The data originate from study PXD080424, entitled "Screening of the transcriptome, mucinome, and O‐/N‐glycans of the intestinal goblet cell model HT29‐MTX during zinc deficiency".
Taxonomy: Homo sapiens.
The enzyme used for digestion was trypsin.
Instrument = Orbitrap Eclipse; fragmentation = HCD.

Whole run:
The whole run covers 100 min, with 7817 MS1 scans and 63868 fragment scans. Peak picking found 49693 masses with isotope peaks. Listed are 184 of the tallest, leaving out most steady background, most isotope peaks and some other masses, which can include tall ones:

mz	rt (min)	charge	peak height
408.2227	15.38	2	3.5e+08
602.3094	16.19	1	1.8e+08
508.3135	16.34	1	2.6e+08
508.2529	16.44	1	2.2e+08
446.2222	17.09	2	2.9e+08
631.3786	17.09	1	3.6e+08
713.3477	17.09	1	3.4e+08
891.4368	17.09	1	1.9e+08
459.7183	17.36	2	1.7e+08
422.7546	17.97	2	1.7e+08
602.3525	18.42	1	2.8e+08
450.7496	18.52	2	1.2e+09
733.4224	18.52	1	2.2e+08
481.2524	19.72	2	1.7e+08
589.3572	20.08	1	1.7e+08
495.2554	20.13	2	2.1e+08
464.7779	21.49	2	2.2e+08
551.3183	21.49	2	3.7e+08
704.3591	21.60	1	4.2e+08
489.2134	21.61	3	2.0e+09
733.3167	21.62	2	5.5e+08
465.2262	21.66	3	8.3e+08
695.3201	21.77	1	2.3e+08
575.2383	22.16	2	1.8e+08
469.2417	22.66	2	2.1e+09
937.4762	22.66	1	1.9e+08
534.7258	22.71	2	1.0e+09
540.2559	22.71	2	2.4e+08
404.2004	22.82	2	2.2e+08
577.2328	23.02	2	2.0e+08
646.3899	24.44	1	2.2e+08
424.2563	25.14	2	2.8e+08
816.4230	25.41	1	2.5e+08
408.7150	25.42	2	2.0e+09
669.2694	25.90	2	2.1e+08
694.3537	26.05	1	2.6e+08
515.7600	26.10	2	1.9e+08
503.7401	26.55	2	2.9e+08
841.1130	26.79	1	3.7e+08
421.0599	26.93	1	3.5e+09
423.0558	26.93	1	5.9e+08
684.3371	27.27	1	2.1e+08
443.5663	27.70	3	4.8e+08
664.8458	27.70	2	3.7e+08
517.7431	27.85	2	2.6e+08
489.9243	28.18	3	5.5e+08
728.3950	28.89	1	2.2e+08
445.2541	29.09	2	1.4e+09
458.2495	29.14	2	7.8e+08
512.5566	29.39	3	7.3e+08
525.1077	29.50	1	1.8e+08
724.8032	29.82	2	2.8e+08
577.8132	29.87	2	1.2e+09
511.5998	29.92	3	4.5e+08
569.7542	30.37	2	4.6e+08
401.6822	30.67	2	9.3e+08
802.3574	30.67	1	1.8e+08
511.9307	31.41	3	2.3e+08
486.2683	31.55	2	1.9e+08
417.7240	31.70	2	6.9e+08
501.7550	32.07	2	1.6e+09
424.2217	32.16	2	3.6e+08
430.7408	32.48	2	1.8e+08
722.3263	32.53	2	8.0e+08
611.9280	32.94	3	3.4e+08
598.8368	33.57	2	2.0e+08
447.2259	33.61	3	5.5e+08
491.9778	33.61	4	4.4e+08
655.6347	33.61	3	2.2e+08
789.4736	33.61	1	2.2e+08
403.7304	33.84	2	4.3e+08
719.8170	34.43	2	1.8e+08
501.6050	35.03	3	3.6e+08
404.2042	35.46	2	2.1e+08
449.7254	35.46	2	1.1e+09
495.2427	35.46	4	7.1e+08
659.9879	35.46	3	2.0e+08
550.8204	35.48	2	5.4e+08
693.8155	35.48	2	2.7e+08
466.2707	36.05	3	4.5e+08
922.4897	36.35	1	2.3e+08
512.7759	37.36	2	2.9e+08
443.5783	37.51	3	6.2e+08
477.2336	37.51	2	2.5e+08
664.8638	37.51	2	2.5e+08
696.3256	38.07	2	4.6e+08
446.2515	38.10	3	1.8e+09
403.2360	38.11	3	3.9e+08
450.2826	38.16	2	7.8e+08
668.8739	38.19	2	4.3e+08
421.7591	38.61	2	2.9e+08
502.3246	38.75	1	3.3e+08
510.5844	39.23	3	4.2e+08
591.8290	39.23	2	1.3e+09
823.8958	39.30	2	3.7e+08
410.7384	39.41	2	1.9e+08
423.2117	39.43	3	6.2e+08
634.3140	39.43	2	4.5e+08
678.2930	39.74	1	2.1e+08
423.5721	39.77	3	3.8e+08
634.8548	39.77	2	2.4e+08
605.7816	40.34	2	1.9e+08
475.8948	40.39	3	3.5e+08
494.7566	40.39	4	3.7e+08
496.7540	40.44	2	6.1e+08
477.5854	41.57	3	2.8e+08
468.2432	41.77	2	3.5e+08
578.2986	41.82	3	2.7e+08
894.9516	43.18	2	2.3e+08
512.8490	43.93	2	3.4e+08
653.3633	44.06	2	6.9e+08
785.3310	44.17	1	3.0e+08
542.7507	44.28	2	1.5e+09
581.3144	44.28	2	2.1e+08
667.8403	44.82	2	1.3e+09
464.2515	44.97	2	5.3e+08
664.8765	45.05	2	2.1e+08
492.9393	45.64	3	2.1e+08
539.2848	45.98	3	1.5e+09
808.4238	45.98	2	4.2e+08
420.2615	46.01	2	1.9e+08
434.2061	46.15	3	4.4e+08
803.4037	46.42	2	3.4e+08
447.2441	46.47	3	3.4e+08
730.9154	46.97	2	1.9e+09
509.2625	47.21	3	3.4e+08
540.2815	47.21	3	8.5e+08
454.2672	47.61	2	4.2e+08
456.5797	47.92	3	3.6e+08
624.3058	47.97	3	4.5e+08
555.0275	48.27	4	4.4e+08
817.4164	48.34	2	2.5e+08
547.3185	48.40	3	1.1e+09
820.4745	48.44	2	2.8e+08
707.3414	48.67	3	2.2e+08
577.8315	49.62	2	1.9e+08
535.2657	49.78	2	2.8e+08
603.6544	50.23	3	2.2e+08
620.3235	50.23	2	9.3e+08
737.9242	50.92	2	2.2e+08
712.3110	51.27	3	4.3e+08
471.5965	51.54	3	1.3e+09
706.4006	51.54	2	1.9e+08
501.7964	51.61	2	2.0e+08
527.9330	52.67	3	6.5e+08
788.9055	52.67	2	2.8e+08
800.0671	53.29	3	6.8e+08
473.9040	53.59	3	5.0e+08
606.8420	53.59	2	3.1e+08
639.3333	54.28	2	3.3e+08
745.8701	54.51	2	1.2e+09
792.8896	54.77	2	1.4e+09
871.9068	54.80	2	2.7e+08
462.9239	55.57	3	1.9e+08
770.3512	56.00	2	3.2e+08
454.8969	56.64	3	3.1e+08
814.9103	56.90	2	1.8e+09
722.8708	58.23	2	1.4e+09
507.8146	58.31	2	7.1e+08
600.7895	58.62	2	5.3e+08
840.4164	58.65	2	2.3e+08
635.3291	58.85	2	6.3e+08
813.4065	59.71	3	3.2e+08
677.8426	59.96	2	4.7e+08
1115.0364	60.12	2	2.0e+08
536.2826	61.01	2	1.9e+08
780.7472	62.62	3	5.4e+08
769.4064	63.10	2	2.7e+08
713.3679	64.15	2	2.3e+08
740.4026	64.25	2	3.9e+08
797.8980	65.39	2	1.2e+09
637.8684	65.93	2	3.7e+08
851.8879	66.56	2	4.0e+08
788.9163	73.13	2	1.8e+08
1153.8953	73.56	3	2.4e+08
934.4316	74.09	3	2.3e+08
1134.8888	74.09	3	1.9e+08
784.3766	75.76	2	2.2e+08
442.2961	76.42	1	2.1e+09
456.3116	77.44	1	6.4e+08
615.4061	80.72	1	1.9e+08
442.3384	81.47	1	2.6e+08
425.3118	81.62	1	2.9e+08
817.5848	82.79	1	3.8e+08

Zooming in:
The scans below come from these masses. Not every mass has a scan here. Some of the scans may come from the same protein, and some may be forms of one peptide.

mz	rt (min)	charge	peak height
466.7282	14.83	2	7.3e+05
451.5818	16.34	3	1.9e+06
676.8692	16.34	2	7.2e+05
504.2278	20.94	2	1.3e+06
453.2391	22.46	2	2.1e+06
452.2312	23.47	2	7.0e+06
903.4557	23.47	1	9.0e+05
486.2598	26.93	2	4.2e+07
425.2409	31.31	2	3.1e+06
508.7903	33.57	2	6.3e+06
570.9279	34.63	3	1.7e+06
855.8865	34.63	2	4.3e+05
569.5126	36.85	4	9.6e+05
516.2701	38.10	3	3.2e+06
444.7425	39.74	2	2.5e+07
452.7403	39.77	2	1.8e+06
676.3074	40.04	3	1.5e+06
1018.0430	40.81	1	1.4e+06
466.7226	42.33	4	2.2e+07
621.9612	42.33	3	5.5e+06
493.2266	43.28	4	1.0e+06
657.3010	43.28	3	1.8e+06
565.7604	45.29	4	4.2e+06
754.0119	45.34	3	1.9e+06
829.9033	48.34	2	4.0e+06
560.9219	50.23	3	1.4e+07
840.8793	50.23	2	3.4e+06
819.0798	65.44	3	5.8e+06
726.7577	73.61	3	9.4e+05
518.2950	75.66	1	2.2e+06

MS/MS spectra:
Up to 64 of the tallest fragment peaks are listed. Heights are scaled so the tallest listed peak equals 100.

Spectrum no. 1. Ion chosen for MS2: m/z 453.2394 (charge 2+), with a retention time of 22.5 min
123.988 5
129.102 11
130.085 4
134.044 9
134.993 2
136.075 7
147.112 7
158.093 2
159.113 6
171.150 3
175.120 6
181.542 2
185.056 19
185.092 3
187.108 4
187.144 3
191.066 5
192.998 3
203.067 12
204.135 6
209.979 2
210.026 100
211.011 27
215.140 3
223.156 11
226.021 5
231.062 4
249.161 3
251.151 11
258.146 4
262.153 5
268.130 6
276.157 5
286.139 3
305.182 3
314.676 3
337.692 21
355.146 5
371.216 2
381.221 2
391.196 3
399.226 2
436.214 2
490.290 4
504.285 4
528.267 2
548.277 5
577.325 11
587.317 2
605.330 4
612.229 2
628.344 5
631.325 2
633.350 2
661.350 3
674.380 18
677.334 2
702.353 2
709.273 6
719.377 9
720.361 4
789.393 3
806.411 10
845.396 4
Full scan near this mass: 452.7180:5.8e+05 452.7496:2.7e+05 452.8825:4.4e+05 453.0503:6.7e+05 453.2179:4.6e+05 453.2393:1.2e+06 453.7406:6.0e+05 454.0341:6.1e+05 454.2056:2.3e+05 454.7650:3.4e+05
Candidates, best first:
1. VSNTLESR - 0.90
Annotation: y7 806.41 | y6 719.38 | y1 175.12 | a2 159.11 | y2 262.15 | y5 605.33 | y4 504.29 | b2 187.11 | y3 391.20 | y7-17 789.39 | y1-17 158.09 | y5-18 587.32 | y6-17 702.35

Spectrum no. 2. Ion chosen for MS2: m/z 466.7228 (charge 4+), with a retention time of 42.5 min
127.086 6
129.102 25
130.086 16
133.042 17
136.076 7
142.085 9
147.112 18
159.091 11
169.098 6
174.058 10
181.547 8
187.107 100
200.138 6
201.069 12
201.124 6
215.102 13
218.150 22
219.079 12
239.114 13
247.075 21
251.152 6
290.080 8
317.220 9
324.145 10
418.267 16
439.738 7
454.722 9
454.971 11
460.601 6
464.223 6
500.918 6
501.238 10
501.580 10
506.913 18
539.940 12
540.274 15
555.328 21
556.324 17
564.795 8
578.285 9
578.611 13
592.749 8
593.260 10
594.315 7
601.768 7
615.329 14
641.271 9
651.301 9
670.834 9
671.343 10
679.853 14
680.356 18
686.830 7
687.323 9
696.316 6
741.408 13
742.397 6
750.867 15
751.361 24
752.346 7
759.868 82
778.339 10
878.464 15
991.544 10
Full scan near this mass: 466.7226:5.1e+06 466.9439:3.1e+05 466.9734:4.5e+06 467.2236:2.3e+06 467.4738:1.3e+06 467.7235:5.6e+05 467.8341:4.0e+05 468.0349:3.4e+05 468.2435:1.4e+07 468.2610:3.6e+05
Candidates, best first:
1. MDVC[+57.0215]ETHLHWHTVAK - 0.99
Annotation: internal DV-28 187.11 | y12(2+) 759.87 | y1-18 129.10 | y12-17(2+) 751.36 | y2 218.15 | y5 555.33 | b2 247.08 | y12(3+) 506.91 | y11(2+) isotope 680.36 | y1 147.11 | immonium C(cam) 133.04 | y4 418.27 | y1-17 130.09 | y12-18(2+) 750.87 | y13(3+) isotope 540.27 | y7 878.46 | y11(2+) 679.85 | y10(2+) 615.33 | y6 741.41 | internal DV 215.10 | internal TH 239.11 | a2 219.08 | y13(3+) 539.94 | immonium W 159.09 | y11-17(2+) 671.34 | y8 991.54 | internal HW 324.15 | y11-18(2+) 670.83 | y14(3+) 578.29 | y3 317.22 | internal C[+57.0215]E 290.08 | y7(2+) 439.74 | y2-18 200.14 | y2-17 201.12 | internal HL 251.15

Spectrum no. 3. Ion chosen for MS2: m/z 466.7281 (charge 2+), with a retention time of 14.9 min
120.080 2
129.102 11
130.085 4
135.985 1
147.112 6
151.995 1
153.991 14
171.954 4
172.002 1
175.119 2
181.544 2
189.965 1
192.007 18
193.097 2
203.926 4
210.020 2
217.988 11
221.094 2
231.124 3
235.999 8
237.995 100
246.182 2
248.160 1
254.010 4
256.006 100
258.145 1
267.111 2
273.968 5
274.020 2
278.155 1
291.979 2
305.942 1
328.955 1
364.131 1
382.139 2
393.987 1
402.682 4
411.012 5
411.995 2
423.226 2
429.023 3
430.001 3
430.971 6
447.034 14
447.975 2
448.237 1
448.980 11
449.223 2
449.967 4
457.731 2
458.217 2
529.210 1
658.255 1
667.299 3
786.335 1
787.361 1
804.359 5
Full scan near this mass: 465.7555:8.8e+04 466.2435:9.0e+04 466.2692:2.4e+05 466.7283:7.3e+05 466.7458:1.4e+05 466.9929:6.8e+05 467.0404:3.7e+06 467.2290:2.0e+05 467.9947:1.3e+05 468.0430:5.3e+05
Candidates, best first:
1. KHEDFEK - 0.90
Annotation: y1-18 129.10 | y1 147.11 | y6 804.36 | y6(2+) 402.68 | y1-17 130.09 | y5 667.30 | immonium F 120.08 | prec-18(2+) 457.73 | prec-17(2+) 458.22 | y3 423.23 | y2-18 258.15 | b6 786.34

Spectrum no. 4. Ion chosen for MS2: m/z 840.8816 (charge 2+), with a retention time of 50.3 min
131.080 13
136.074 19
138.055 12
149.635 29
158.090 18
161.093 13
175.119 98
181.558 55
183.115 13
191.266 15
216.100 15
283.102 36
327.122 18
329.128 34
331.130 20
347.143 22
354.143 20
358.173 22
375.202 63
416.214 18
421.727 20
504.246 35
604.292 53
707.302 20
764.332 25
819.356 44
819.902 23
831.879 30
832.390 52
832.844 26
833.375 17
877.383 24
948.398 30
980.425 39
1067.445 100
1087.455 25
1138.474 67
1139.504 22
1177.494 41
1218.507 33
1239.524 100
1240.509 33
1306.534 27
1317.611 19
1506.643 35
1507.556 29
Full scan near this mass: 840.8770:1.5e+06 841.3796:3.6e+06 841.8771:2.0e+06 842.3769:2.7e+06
Candidates, best first:
1. MSQVMREWEEAER - 0.99
Annotation: y1 175.12 | y3 375.20 | y6 819.36 | b9 1177.49 | b12 1506.64 | y4 504.25 | b3-18 329.13 | y9-17 1218.51 | y7 948.40 | prec-18(2+) 831.88 | b10 1306.53 | y3-17 358.17 | b3 347.14 | y10-17 1317.61 | y1-17 158.09

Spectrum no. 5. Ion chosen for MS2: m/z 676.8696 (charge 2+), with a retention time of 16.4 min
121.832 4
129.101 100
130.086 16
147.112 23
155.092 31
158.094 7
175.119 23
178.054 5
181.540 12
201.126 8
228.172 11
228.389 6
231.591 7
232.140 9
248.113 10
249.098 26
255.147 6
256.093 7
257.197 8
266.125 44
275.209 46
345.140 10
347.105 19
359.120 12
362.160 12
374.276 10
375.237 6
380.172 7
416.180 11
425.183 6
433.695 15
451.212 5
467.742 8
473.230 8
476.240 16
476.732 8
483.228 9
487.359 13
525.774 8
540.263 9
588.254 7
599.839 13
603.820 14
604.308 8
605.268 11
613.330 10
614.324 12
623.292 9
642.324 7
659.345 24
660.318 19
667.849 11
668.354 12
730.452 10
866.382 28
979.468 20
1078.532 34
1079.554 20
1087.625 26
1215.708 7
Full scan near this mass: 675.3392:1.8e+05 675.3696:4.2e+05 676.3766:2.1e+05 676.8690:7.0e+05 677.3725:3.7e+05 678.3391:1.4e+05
Candidates, best first:
1. HQNKDQDIVKK - 0.99
Annotation: y1-18 129.10 | y2 275.21 | b2 266.13 | b9 1078.53 | b7 866.38 | y9 1087.63 | b2-17 249.10 | y1 147.11 | b8 979.47 | y1-17 130.09 | b7(2+) 433.70 | b10(2+) 603.82 | y4 487.36 | y10-17(2+) 599.84 | prec-17(2+) 668.35 | b3-18 362.16 | internal DQD 359.12 | internal VK 228.17 | y3 374.28 | b2-18 248.11 | y6 730.45 | b5 623.29 | y2-18 257.20 | b3 380.17 | b7-17(2+) 425.18

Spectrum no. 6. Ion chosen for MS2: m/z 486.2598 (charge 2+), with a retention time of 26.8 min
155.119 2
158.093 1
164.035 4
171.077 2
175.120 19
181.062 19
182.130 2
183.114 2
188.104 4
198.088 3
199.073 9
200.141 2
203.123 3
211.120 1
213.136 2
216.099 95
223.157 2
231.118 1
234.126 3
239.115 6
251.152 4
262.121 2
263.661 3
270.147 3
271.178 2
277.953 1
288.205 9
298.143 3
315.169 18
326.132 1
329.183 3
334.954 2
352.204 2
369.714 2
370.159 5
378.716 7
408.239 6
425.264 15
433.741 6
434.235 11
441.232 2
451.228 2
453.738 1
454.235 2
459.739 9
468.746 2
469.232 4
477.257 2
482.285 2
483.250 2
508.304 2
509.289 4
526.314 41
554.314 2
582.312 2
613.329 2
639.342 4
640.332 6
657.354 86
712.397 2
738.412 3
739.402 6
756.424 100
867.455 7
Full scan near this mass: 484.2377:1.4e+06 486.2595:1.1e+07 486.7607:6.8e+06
Candidates, best first:
1. SQVMTHLR - 0.99
Annotation: y6 756.42 | b2 216.10 | y5 657.35 | y4 526.31 | y1 175.12 | b3 315.17 | y3 425.26 | y7-17(2+) 434.24 | y2 288.21 | b2-17 199.07 | y7-17 867.46 | y6(2+) 378.72 | y7-18(2+) 433.74 | y6-17 739.40 | y3-17 408.24 | internal TH 239.12 | y5-17 640.33 | internal MTH 370.16 | a2 188.10 | y4-17 509.29 | internal HL 251.15 | y5-18 639.34 | y5(2+) 329.18 | b2-18 198.09 | y6-18 738.41 | b3-17 298.14 | internal VM-28 203.12 | y4(2+) 263.66 | prec-18(2+) 477.26 | y2-17 271.18 | internal HL-28 223.16 | y4-18 508.30 | y6-18(2+) 369.71 | y1-17 158.09 | internal TH-28 211.12 | internal VM 231.12

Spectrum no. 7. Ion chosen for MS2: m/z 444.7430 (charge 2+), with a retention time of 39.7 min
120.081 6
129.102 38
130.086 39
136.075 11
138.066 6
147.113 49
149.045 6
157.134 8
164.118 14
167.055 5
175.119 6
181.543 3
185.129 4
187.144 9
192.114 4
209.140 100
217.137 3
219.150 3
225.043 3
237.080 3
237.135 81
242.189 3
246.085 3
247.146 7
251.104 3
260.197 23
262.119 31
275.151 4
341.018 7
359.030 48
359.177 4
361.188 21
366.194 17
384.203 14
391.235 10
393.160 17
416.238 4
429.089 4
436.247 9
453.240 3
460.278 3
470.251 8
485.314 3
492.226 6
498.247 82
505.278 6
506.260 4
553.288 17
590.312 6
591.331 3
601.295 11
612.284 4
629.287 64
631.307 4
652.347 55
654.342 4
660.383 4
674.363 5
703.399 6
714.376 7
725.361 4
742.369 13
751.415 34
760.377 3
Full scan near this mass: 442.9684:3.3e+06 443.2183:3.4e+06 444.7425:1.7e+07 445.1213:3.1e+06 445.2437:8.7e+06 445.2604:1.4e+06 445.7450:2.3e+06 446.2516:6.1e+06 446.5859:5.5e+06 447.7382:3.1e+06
Candidates, best first:
1. HVFNMLK - 0.99
Annotation: a2 209.14 | b4 498.25 | b2 237.14 | b5 629.29 | y5 652.35 | y1 147.11 | y1-17 130.09 | y1-18 129.10 | y6 751.42 | internal FN 262.12 | y2 260.20 | internal VFN 361.19 | internal FNM 393.16 | b3-18 366.19 | b3 384.20 | b6 742.37 | a5 601.30 | y3 391.24 | a4 470.25 | a6 714.38 | internal VF 247.15 | y4 505.28 | immonium F 120.08 | internal VFNM 492.23 | internal NML 359.18 | internal VF-28 219.15

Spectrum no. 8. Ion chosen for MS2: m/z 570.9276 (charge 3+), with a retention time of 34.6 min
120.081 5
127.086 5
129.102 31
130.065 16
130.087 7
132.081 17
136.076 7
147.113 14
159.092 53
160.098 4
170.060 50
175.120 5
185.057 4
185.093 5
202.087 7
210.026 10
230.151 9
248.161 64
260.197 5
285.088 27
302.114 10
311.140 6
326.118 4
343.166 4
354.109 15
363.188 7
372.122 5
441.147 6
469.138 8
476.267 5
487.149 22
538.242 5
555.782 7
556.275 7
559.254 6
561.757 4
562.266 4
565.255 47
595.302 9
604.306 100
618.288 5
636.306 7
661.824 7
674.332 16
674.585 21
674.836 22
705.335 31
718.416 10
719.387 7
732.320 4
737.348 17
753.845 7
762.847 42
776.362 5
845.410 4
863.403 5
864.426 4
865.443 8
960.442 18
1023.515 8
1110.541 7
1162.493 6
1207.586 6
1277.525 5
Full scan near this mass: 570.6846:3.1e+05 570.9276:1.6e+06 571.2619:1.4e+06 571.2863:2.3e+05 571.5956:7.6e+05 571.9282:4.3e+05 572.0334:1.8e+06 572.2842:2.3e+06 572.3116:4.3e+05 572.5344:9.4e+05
Candidates, best first:
1. WDSDPSGTKTC[+57.0215]IDTK - 0.99
Annotation: y11(2+) 604.31 | y2 248.16 | immonium W 159.09 | prec-17(3+) 565.26 | y14(2+) 762.85 | y13(2+) 705.34 | y1-18 129.10 | y6 737.35 | y1 147.11 | b2 302.11 | y11-18(2+) 595.30 | y2-18 230.15 | y7 865.44 | y9 1023.52 | y14-18(2+) 753.85 | y3 363.19 | y12(2+) 661.82 | y10 1110.54 | y1-17 130.09 | y5 636.31 | y10(2+) 555.78 | y11 1207.59 | y5-18 618.29 | b10(2+) 538.24 | internal PS 185.09 | y4 476.27 | b13(2+) 732.32

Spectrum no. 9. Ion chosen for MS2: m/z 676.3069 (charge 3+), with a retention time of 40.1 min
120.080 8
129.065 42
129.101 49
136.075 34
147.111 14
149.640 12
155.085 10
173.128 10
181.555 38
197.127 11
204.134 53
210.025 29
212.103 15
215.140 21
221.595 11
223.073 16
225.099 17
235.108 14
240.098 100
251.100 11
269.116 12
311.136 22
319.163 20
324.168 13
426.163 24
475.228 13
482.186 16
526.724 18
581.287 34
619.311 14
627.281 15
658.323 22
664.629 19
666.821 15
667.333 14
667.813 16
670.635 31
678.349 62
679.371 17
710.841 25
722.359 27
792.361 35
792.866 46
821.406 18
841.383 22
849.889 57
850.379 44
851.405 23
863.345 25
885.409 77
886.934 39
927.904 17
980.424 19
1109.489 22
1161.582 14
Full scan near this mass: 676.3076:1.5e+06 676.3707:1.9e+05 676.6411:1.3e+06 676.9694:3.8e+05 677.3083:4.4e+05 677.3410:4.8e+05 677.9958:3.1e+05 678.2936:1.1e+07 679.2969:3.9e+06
Candidates, best first:
1. EQADYC[+57.0215]VSHMKPYVDGK - 0.99
Annotation: b2-18 240.10 | y15(2+) 885.41 | y6 678.35 | y14(2+) 849.89 | y2 204.13 | y1-18 129.10 | y13(2+) isotope 792.87 | y13(2+) 792.36 | immonium Y 136.08 | y5 581.29 | prec-17(3+) 670.64 | y12(2+) 710.84 | b4-18 426.16 | y14-17(2+) 841.38 | b3-18 311.14 | y3 319.16 | internal SH 225.10 | y10 1161.58 | y1 147.11 | internal VSH 324.17

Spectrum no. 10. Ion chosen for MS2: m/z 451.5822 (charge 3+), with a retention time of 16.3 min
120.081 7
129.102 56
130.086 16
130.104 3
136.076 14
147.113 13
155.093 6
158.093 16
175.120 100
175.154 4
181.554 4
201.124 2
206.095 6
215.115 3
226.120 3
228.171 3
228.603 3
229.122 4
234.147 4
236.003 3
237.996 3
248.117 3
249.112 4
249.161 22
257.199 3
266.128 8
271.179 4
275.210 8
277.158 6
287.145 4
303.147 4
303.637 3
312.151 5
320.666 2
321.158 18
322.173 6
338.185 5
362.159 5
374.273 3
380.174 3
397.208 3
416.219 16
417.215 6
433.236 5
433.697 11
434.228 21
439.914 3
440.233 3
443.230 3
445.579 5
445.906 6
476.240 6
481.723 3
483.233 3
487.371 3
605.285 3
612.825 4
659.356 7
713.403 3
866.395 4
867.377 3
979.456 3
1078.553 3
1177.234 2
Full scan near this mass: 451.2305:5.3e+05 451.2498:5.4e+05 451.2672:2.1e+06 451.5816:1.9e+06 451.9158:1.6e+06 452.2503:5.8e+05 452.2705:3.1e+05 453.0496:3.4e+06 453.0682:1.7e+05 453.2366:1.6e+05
The same neutral mass as scan 5, at another charge and at about the same time. Shared peaks include scan 5's b7, b7(2+), b8, b9, y1, y2, y3 and y4.
Candidates, best first:
1. HQNKDQDIVKK - 0.99
Annotation: y1-18 129.10 | y1-17 130.09 | y1 147.11 | b7(2+) 433.70 | b2 266.13 | y2 275.21 | prec-17(3+) 445.91 | b5(2+) 312.15 | b3-18 362.16 | prec-18(3+) 445.58 | b7 866.40 | b5-18(2+) 303.15 | b3 380.17 | b9 1078.55 | y1-18 isotope 130.10 | b8 979.46 | b5-17(2+) 303.64 | b5-18 605.29 | y3 374.27 | y2-18 257.20 | b2-18 248.12 | b8-17(2+) 481.72 | y4 487.37

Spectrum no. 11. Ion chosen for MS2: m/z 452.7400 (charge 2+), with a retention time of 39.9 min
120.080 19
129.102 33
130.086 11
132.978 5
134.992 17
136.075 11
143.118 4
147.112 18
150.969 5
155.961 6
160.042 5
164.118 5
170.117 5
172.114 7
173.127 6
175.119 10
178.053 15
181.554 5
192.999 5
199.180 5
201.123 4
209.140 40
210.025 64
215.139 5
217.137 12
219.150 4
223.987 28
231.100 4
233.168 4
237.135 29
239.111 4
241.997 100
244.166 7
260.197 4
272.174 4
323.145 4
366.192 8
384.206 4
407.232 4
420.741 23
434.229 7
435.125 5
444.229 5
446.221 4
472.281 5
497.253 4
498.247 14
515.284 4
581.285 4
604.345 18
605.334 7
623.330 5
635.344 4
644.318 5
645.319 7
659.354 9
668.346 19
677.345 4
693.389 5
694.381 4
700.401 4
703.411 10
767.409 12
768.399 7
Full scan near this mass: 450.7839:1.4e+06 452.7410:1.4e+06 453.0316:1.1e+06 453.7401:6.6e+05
Compared with scan 7, this peptide measures about 15.99 Da heavier. The peaks in common include that scan's b2, b3, b4, y1 and y2. Shifted by that mass: scan 7's y3 to 407.23, y5 to 668.35, y6 to 767.41.
Candidates, best first:
1. HVFNM[+15.9949]LK - 0.99
Annotation: a2 209.14 | y1-18 129.10 | b2 237.14 | prec-64(2+) 420.74 | y5 668.35 | immonium F 120.08 | y5-64 604.35 | y1 147.11 | b4 498.25 | y6 767.41 | y1-17 130.09 | y6-64 703.41 | b3-18 366.19 | prec-17(2+) 444.23 | b3 384.21 | b5-64 581.29 | y2 260.20 | y3 407.23 | b5(2+) 323.15

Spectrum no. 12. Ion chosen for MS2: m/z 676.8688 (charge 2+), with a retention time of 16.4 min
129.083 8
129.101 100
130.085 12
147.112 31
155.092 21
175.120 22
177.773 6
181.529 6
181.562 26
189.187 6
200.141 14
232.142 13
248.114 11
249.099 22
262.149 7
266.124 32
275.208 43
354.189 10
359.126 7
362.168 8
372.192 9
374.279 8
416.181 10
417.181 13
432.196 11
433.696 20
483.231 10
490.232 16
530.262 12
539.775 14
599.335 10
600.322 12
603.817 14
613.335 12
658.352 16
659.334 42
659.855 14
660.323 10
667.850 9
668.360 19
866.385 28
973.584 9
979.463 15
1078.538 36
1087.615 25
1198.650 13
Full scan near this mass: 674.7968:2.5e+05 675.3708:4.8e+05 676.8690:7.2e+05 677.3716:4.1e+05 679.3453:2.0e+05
Same precursor as scan 5 and at about the same time. Shared peaks include that scan's b7(2+), b8, b9, b10(2+), y1, y2, y3 and y9.
Candidates, best first:
1. HQNKDQDIVKK - 0.99
Annotation: y1-18 129.10 | y2 275.21 | b9 1078.54 | b2 266.12 | y1 147.11 | b7 866.39 | y9 1087.62 | b2-17 249.10 | b7(2+) 433.70 | prec-17(2+) 668.36 | b8(2+) 490.23 | b8 979.46 | b10(2+) 603.82 | b9(2+) 539.78 | y10-17 1198.65 | y1-17 130.09 | b2-18 248.11 | y10-18(2+) 599.34 | internal KDQ 372.19 | prec-18(2+) 667.85 | y8 973.58 | y3 374.28

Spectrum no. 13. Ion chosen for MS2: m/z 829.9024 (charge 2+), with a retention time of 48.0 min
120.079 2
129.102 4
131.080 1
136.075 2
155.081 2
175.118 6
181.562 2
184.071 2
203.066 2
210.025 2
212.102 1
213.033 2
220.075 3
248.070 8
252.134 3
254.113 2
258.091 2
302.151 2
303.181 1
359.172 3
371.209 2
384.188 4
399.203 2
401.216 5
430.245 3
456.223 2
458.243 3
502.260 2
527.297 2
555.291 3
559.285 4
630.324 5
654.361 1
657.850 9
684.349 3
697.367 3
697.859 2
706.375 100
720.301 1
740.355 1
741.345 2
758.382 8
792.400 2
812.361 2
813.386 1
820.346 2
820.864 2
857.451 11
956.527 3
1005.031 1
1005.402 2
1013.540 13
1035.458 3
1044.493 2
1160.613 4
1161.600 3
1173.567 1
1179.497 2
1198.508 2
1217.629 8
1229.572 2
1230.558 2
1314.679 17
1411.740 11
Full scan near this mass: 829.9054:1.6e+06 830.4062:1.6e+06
Candidates, best first:
1. SC[+57.0215]PPGFGVVQAGTPER - 0.99
Annotation: y14(2+) 706.38 | y13 1314.68 | y10 1013.54 | y14 1411.74 | y8 857.45 | y13(2+) 657.85 | y12 1217.63 | b2 248.07 | y7 758.38 | y1 175.12 | y3 401.22 | y6 630.32 | y11 1160.61 | y3-17 384.19 | y5 559.29 | internal PPGFGV 555.29 | internal PGFGV 458.24 | internal PGFG 359.17 | a2 220.08 | y14-18(2+) 697.37 | internal PPG 252.13 | y9 956.53 | internal PG 155.08 | internal PPGF 399.20 | y14-17(2+) 697.86 | internal PPGFG 456.22 | y4 502.26 | y7-17 741.35 | internal PGF 302.15 | immonium F 120.08 | internal C[+57.0215]P 258.09

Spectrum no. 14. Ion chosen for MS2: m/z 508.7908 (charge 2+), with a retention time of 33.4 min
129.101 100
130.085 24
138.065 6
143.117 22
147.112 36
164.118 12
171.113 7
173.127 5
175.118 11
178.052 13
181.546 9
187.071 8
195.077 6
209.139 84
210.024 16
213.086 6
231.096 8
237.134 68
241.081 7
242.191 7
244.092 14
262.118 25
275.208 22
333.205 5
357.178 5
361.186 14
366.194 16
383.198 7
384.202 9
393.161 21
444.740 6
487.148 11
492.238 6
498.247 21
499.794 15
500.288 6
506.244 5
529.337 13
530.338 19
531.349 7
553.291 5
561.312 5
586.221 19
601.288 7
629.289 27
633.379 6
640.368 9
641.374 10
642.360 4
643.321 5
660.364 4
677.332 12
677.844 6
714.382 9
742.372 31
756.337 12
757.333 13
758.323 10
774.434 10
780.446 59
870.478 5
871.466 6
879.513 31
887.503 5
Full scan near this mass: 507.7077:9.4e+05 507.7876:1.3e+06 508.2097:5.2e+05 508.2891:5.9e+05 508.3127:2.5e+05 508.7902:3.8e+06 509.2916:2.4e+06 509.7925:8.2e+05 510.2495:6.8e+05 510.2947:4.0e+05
Compared with scan 7, this peptide measures about 128.10 Da heavier. Recurring here: scan 7's b2, b3, b4, b5, b6 and y1. Moved by the same mass: scan 7's y4 to 633.38 (y5 here), y5 to 780.45 (y6 here), y6 to 879.51 (y7 here).
Candidates, best first:
1. HVFNMLKK - 0.99
Annotation: y1-18 129.10 | a2 209.14 | b2 237.13 | y6 780.45 | y1 147.11 | y7 879.51 | b6 742.37 | b5 629.29 | internal FN 262.12 | y1-17 130.09 | y2 275.21 | internal FNM 393.16 | b4 498.25 | b3-18 366.19 | internal VFN 361.19 | b3 384.20 | a6 714.38 | y5 633.38 | b7 870.48 | internal FNML 506.24

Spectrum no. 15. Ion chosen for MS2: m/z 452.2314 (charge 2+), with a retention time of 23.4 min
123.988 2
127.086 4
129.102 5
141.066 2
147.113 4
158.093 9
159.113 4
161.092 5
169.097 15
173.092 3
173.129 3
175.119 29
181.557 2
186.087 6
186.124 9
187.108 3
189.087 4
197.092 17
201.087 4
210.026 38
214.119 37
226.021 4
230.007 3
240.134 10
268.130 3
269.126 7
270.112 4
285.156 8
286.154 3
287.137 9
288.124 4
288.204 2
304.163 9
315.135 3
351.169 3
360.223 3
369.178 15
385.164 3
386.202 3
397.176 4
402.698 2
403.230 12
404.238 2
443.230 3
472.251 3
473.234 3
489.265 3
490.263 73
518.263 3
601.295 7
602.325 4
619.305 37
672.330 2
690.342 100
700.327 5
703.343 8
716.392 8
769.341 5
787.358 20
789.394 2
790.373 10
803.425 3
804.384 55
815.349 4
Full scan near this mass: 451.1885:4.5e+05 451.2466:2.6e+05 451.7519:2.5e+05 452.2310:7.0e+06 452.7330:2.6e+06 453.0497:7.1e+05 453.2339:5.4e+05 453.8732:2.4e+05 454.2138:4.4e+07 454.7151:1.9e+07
Candidates, best first:
1. VNAESVER - 0.99
Annotation: y6 690.34 | y4 490.26 | y7 804.38 | b2 214.12 | y5 619.31 | y1 175.12 | y7-17 787.36 | b2-17 197.09 | internal SV-18 169.10 | y3 403.23 | y2 304.16 | a2 186.12 | y2-17 287.14 | y1-17 158.09 | b3 285.16 | y5-18 601.30 | internal NA 186.09 | internal AE 201.09 | b4-17 397.18 | internal SV-28 159.11 | y3-17 386.20 | internal SV 187.11 | y4-17 473.23 | internal AE-28 173.09 | b3-17 268.13 | prec-18(2+) 443.23 | y2-18 286.15 | y4-18 472.25 | y6-18 672.33 | y7(2+) 402.70

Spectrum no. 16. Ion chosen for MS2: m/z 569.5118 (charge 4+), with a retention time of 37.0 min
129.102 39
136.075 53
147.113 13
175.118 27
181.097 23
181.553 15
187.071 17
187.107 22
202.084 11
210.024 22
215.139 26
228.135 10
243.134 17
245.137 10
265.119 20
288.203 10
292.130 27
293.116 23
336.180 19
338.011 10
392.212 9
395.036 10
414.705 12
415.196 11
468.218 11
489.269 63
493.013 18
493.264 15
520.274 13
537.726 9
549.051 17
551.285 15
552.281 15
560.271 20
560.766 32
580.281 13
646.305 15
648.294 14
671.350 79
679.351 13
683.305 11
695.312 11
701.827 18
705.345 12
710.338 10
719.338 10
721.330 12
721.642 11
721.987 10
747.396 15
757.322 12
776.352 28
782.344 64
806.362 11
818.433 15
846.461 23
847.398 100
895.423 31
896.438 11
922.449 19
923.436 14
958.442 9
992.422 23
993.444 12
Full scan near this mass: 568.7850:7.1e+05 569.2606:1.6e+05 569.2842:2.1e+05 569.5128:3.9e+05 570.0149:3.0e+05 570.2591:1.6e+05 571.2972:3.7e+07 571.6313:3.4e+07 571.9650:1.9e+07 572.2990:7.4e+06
Candidates, best first:
1. LNM[+15.9949]HMNVQNGKWDSDPSGTK - 0.50
2. LNMHM[+15.9949]NVQNGKWDSDPSGTK - 0.45
Annotation for the leading candidate: y5 489.27 | y1-18 129.10 | y10(2+) 560.77 | y9 992.42 | y13-17(2+) 701.83 | y12(2+) 646.31 | y11-18(2+) 580.28 | y1 147.11 | y19(3+) 721.33 | b6 757.32 | y18(3+) 683.31 | y8 806.36 | y5(2+) 245.14 | b2 228.14 | y13(2+) 710.34 | y4 392.21

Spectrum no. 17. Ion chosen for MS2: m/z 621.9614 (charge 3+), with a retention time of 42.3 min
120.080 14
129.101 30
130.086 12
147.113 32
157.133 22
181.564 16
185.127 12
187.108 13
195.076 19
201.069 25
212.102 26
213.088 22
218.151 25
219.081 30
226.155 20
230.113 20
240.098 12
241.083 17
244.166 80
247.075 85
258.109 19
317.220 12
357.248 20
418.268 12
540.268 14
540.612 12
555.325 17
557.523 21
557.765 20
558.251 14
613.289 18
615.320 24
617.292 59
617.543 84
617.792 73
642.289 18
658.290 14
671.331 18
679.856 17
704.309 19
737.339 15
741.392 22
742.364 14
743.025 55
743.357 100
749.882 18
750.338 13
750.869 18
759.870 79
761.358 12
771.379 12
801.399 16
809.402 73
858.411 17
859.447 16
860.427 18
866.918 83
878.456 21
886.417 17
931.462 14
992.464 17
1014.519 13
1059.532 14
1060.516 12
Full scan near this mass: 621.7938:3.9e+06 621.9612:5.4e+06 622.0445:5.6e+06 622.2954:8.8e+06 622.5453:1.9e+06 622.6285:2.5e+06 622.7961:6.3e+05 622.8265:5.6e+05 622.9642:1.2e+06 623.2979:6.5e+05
The same neutral mass as scan 2, in a different charge state and at about the same time. The peaks in common include that scan's y3, y4, y5, y6, y7, y10(2+), y11(2+) and y12(2+).
Candidates, best first:
1. MDVC[+57.0215]ETHLHWHTVAK - 0.99
Annotation: b2 247.08 | y14(2+) 866.92 | y12(2+) 759.87 | y13(2+) 809.40 | y1 147.11 | y1-18 129.10 | a2 219.08 | y2 218.15 | y10(2+) 615.32 | y6 741.39 | y7 878.46 | y11-17(2+) 671.33 | y12-18(2+) 750.87 | y14-17(2+) 858.41 | y5 555.33 | y11(2+) 679.86 | y4 418.27 | y3 317.22 | y1-17 130.09

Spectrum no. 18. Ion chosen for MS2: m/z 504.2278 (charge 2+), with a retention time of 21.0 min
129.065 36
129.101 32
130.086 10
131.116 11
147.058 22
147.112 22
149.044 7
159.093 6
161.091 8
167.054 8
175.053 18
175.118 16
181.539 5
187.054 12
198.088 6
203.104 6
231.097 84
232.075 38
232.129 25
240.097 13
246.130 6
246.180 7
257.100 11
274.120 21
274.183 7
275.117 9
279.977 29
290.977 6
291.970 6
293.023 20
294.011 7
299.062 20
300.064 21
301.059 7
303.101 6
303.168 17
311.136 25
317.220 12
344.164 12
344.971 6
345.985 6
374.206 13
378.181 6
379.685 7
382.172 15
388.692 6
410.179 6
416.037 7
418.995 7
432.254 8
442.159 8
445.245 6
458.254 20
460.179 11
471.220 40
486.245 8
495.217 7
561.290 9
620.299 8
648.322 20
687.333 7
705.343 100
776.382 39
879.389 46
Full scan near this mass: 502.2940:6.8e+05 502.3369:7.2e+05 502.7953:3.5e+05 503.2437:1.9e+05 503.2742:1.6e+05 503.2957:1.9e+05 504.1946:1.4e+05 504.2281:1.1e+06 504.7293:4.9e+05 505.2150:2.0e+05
Candidates, best first:
1. AC[+57.0215]AGSEDAVK - 0.99
Annotation: y7 705.34 | y8 776.38 | b2 232.08 | y1-18 129.10 | y1 147.11 | y6 648.32 | y3 317.22 | y1-17 130.09 | y5 561.29 | a3 275.12 | prec-18(2+) 495.22 | y7-18 687.33 | y2 246.18 | y8-18(2+) 379.69 | y8(2+) 388.69

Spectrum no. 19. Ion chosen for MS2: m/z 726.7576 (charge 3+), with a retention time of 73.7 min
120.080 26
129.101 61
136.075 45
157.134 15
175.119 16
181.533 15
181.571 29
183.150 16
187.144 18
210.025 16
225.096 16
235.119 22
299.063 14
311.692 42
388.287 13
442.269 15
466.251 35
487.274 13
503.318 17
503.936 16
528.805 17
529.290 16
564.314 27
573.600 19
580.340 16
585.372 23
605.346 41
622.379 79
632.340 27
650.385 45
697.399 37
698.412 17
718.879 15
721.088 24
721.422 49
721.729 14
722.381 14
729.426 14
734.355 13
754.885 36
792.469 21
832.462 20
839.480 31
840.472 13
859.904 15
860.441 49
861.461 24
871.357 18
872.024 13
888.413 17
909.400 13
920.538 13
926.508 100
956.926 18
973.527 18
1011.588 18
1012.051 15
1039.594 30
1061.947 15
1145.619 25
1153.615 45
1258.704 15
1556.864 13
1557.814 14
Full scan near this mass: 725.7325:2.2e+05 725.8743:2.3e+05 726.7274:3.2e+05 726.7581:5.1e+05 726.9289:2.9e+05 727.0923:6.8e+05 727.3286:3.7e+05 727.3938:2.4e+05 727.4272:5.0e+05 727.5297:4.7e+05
Candidates, best first:
1. RLALENYITALQAVPPRPR - 0.90
Annotation: y5 622.38 | prec-17(3+) isotope 721.42 | immonium Y 136.08 | y5(2+) 311.69 | y5-17 605.35 | b6 697.40 | b10-18(2+) 564.31 | b10 1145.62 | prec-17(3+) 721.09 | y7 792.47 | y18(2+) 1011.59 | b9-18(2+) 528.81 | y1 175.12 | b9-17(2+) 529.29 | b11 1258.70 | b14 1556.86 | b8(2+) 487.27 | y8 920.54

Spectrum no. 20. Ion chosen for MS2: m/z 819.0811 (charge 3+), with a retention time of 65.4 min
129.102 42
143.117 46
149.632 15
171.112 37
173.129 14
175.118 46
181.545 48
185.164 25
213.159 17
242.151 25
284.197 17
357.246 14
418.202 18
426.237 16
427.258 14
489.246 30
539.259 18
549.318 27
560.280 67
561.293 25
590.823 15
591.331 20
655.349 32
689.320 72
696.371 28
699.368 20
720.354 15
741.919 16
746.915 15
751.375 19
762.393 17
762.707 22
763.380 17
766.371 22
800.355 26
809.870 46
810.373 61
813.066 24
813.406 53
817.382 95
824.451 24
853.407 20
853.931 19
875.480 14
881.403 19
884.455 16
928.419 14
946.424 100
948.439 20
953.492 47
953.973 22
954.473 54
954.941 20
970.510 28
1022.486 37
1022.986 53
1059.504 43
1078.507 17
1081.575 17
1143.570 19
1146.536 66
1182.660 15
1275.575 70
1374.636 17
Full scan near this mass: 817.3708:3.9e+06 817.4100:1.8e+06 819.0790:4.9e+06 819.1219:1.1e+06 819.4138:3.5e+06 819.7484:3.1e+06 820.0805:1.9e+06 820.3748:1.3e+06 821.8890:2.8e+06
Candidates, best first:
1. AVIQHFQEKVESLEQEAANER - 0.99
Annotation: y8 946.42 | y7 817.38 | y6 689.32 | y11 1275.58 | y5 560.28 | y10 1146.54 | y17(2+) isotope 1022.99 | prec-17(3+) 813.41 | b8 953.49 | y1 175.12 | a2 143.12 | y9 1059.50 | b2 171.11 | y17(2+) 1022.49 | b11(2+) 655.35 | y4 489.25 | b6 696.37 | b5 549.32 | y7-17 800.36 | internal VI-28 185.16 | internal IQ 242.15 | b7 824.45 | prec-18(3+) 813.07 | y16(2+) 953.97 | y3 418.20 | b9 1081.58 | b3 284.20 | y12 1374.64 | internal VI 213.16 | b10(2+) 590.82 | y8-18 928.42

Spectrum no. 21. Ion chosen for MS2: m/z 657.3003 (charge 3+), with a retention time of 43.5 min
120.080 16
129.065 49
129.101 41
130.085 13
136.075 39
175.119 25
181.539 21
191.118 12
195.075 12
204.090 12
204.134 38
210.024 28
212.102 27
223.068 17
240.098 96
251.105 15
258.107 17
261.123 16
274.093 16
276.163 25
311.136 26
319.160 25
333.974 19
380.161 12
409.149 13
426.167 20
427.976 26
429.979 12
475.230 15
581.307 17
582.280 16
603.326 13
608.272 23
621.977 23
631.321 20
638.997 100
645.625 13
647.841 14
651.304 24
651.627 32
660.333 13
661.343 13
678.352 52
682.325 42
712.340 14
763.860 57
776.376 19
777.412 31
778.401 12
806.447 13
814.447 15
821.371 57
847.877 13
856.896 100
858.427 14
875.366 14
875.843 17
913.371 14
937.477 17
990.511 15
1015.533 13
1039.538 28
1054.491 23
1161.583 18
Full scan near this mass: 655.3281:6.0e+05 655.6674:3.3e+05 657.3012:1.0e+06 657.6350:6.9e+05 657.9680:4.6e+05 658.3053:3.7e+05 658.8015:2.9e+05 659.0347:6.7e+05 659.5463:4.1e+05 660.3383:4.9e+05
Compared with scan 9, the neutral mass is about 57.02 Da lighter. Shared peaks include scan 9's y2, y3, y6 and y10. Shifted by that mass, divided by the ion's charge: scan 9's y12(2+) to 682.33, y13(2+) to 763.86, y14(2+) to 821.37, y15(2+) to 856.90.
Candidates, best first:
1. EQADYCVSHMKPYVDGK - 0.99
Annotation: y15(2+) 856.90 | b2-18 240.10 | y13(2+) 763.86 | y14(2+) 821.37 | y6 678.35 | y12(2+) 682.33 | y1-18 129.10 | immonium Y 136.08 | y2 204.13 | prec-17(3+) 651.63 | b3-18 311.14 | y3 319.16 | prec-18(3+) 651.30 | b4-18 426.17 | y10 1161.58 | b2 258.11 | y8 937.48 | internal PY 261.12 | b15-17(2+) 875.37 | y1-17 130.09 | y15-18(2+) 847.88 | y6-18 660.33 | y7 806.45

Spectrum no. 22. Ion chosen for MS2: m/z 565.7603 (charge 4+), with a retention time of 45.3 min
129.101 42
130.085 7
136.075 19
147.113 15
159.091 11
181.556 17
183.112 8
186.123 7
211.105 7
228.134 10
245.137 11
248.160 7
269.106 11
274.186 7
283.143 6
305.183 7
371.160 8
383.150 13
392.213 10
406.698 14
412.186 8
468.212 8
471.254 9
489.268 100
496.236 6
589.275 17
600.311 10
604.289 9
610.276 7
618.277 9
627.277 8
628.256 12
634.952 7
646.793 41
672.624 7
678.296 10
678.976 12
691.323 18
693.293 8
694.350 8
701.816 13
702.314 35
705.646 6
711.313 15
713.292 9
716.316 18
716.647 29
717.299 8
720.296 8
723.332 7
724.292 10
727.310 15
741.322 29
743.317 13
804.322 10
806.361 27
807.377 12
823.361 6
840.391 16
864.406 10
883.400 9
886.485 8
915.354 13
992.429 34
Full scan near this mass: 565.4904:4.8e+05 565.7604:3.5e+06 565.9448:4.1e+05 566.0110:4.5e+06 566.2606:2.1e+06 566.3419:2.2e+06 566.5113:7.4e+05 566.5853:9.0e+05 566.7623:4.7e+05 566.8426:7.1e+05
Candidates, best first:
1. LNMHMNVQN[+0.9840]GKWDSDPSGTK - 0.98
Annotation: y5 489.27 | y1-18 129.10 | y12(2+) 646.79 | y13-17(2+) 702.31 | y9 992.43 | y19(3+) isotope 716.65 | b6 741.32 | y8 806.36 | y7 691.32 | y19(3+) 716.32 | y11(2+) 589.28 | b7 840.39 | y1 147.11 | internal NMH 383.15 | y13-18(2+) 701.82 | internal MH 269.11 | y5(2+) 245.14 | immonium W 159.09 | y4 392.21 | b6-17 724.29 | b2 228.13 | y18(3+) 678.30 | y6 604.29 | y5-18 471.25 | b5 627.28 | b7-17(2+) 412.19 | b6(2+) 371.16 | y1-17 130.09 | y3 305.18 | internal GK 186.12 | b2-17 211.11 | y2 248.16 | b4 496.24 | b7-17 823.36

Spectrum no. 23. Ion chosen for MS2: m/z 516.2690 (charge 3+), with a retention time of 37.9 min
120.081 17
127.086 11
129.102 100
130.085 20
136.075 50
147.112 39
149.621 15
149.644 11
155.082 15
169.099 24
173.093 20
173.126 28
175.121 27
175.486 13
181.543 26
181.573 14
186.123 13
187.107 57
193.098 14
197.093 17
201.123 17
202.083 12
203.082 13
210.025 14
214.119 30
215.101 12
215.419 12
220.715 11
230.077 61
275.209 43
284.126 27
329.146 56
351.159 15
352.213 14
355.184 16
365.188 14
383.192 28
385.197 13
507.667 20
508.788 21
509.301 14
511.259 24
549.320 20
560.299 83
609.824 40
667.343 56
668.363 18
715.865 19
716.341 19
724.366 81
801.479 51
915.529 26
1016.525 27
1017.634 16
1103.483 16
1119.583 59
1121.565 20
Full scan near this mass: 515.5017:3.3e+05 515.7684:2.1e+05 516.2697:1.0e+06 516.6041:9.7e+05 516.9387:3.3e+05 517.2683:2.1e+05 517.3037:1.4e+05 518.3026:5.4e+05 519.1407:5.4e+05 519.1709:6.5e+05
Candidates, best first:
1. VNDVCTNGQDLIKK - 0.99
Annotation: y1-18 129.10 | y10(2+) 560.30 | y13(2+) 724.37 | internal ND 230.08 | y10 1119.58 | internal DV-28 187.11 | y12(2+) 667.34 | b3 329.15 | y7 801.48 | y2 275.21 | y11(2+) 609.82 | y1 147.11 | b2 214.12 | y8 915.53 | y9(2+) 508.79 | y1-17 130.09 | b2-17 197.09 | a2 186.12 | internal ND-28 202.08 | internal DV 215.10

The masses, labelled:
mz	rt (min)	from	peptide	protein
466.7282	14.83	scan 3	KHEDFEK	SPTAN1
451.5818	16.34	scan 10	HQNKDQDIVKK	TNFRSF11B
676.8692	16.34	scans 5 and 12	HQNKDQDIVKK	TNFRSF11B
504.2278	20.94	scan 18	AC[+57.0215]AGSEDAVK	SPTAN1
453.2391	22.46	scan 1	VSNTLESR	ATP6V1E1 (or a close relative)
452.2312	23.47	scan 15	VNAESVER	TNFRSF11B
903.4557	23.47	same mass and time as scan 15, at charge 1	VNAESVER	TNFRSF11B
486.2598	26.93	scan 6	SQVMTHLR	APP
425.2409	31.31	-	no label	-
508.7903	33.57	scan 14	HVFNMLKK	APP
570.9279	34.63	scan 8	WDSDPSGTKTC[+57.0215]IDTK	APP
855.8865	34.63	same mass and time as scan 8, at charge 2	WDSDPSGTKTC[+57.0215]IDTK	APP
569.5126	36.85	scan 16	LNM[+15.9949]HMNVQNGKWDSDPSGTK (site uncertain)	APP
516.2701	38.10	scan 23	VNDVCTNGQDLIKK	SPTAN1
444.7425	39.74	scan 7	HVFNMLK	APP
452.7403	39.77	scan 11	HVFNM[+15.9949]LK	APP
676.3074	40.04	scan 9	EQADYC[+57.0215]VSHMKPYVDGK	SPTAN1
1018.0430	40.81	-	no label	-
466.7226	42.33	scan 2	MDVC[+57.0215]ETHLHWHTVAK	APP
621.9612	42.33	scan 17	MDVC[+57.0215]ETHLHWHTVAK	APP
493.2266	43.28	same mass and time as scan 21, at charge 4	EQADYCVSHMKPYVDGK	SPTAN1
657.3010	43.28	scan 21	EQADYCVSHMKPYVDGK	SPTAN1
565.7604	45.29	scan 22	LNMHMNVQN[+0.9840]GKWDSDPSGTK	APP
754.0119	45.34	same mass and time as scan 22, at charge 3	LNMHMNVQN[+0.9840]GKWDSDPSGTK	APP
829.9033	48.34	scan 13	SC[+57.0215]PPGFGVVQAGTPER	TNFRSF11B
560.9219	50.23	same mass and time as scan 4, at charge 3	MSQVMREWEEAER	APP
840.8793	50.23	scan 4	MSQVMREWEEAER	APP
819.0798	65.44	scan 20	AVIQHFQEKVESLEQEAANER	APP
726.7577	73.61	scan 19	RLALENYITALQAVPPRPR	APP
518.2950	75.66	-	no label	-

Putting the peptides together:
- Scans 2, 4, 6, 7, 8, 11, 14, 16, 17, 19, 20 and 22: 9 peptides of Amyloid-beta precursor protein (APP, P05067). These scans cover residues 41-66, 141-155, 406-418, 430-450, 470-496 and 528-535 of its 770 residues.
- Scans 3, 9, 18, 21 and 23: 4 peptides of Spectrin alpha chain, non-erythrocytic 1 (SPTAN1, Q13813). These scans cover residues 508-514, 1621-1630, 1926-1939 and 2436-2452 of its 2472 residues.
- Scans 5, 10, 12, 13 and 15: 3 peptides of Tumor necrosis factor receptor superfamily member 11B (TNFRSF11B, O00300). These scans cover residues 123-138, 232-239 and 259-269 of its 401 residues.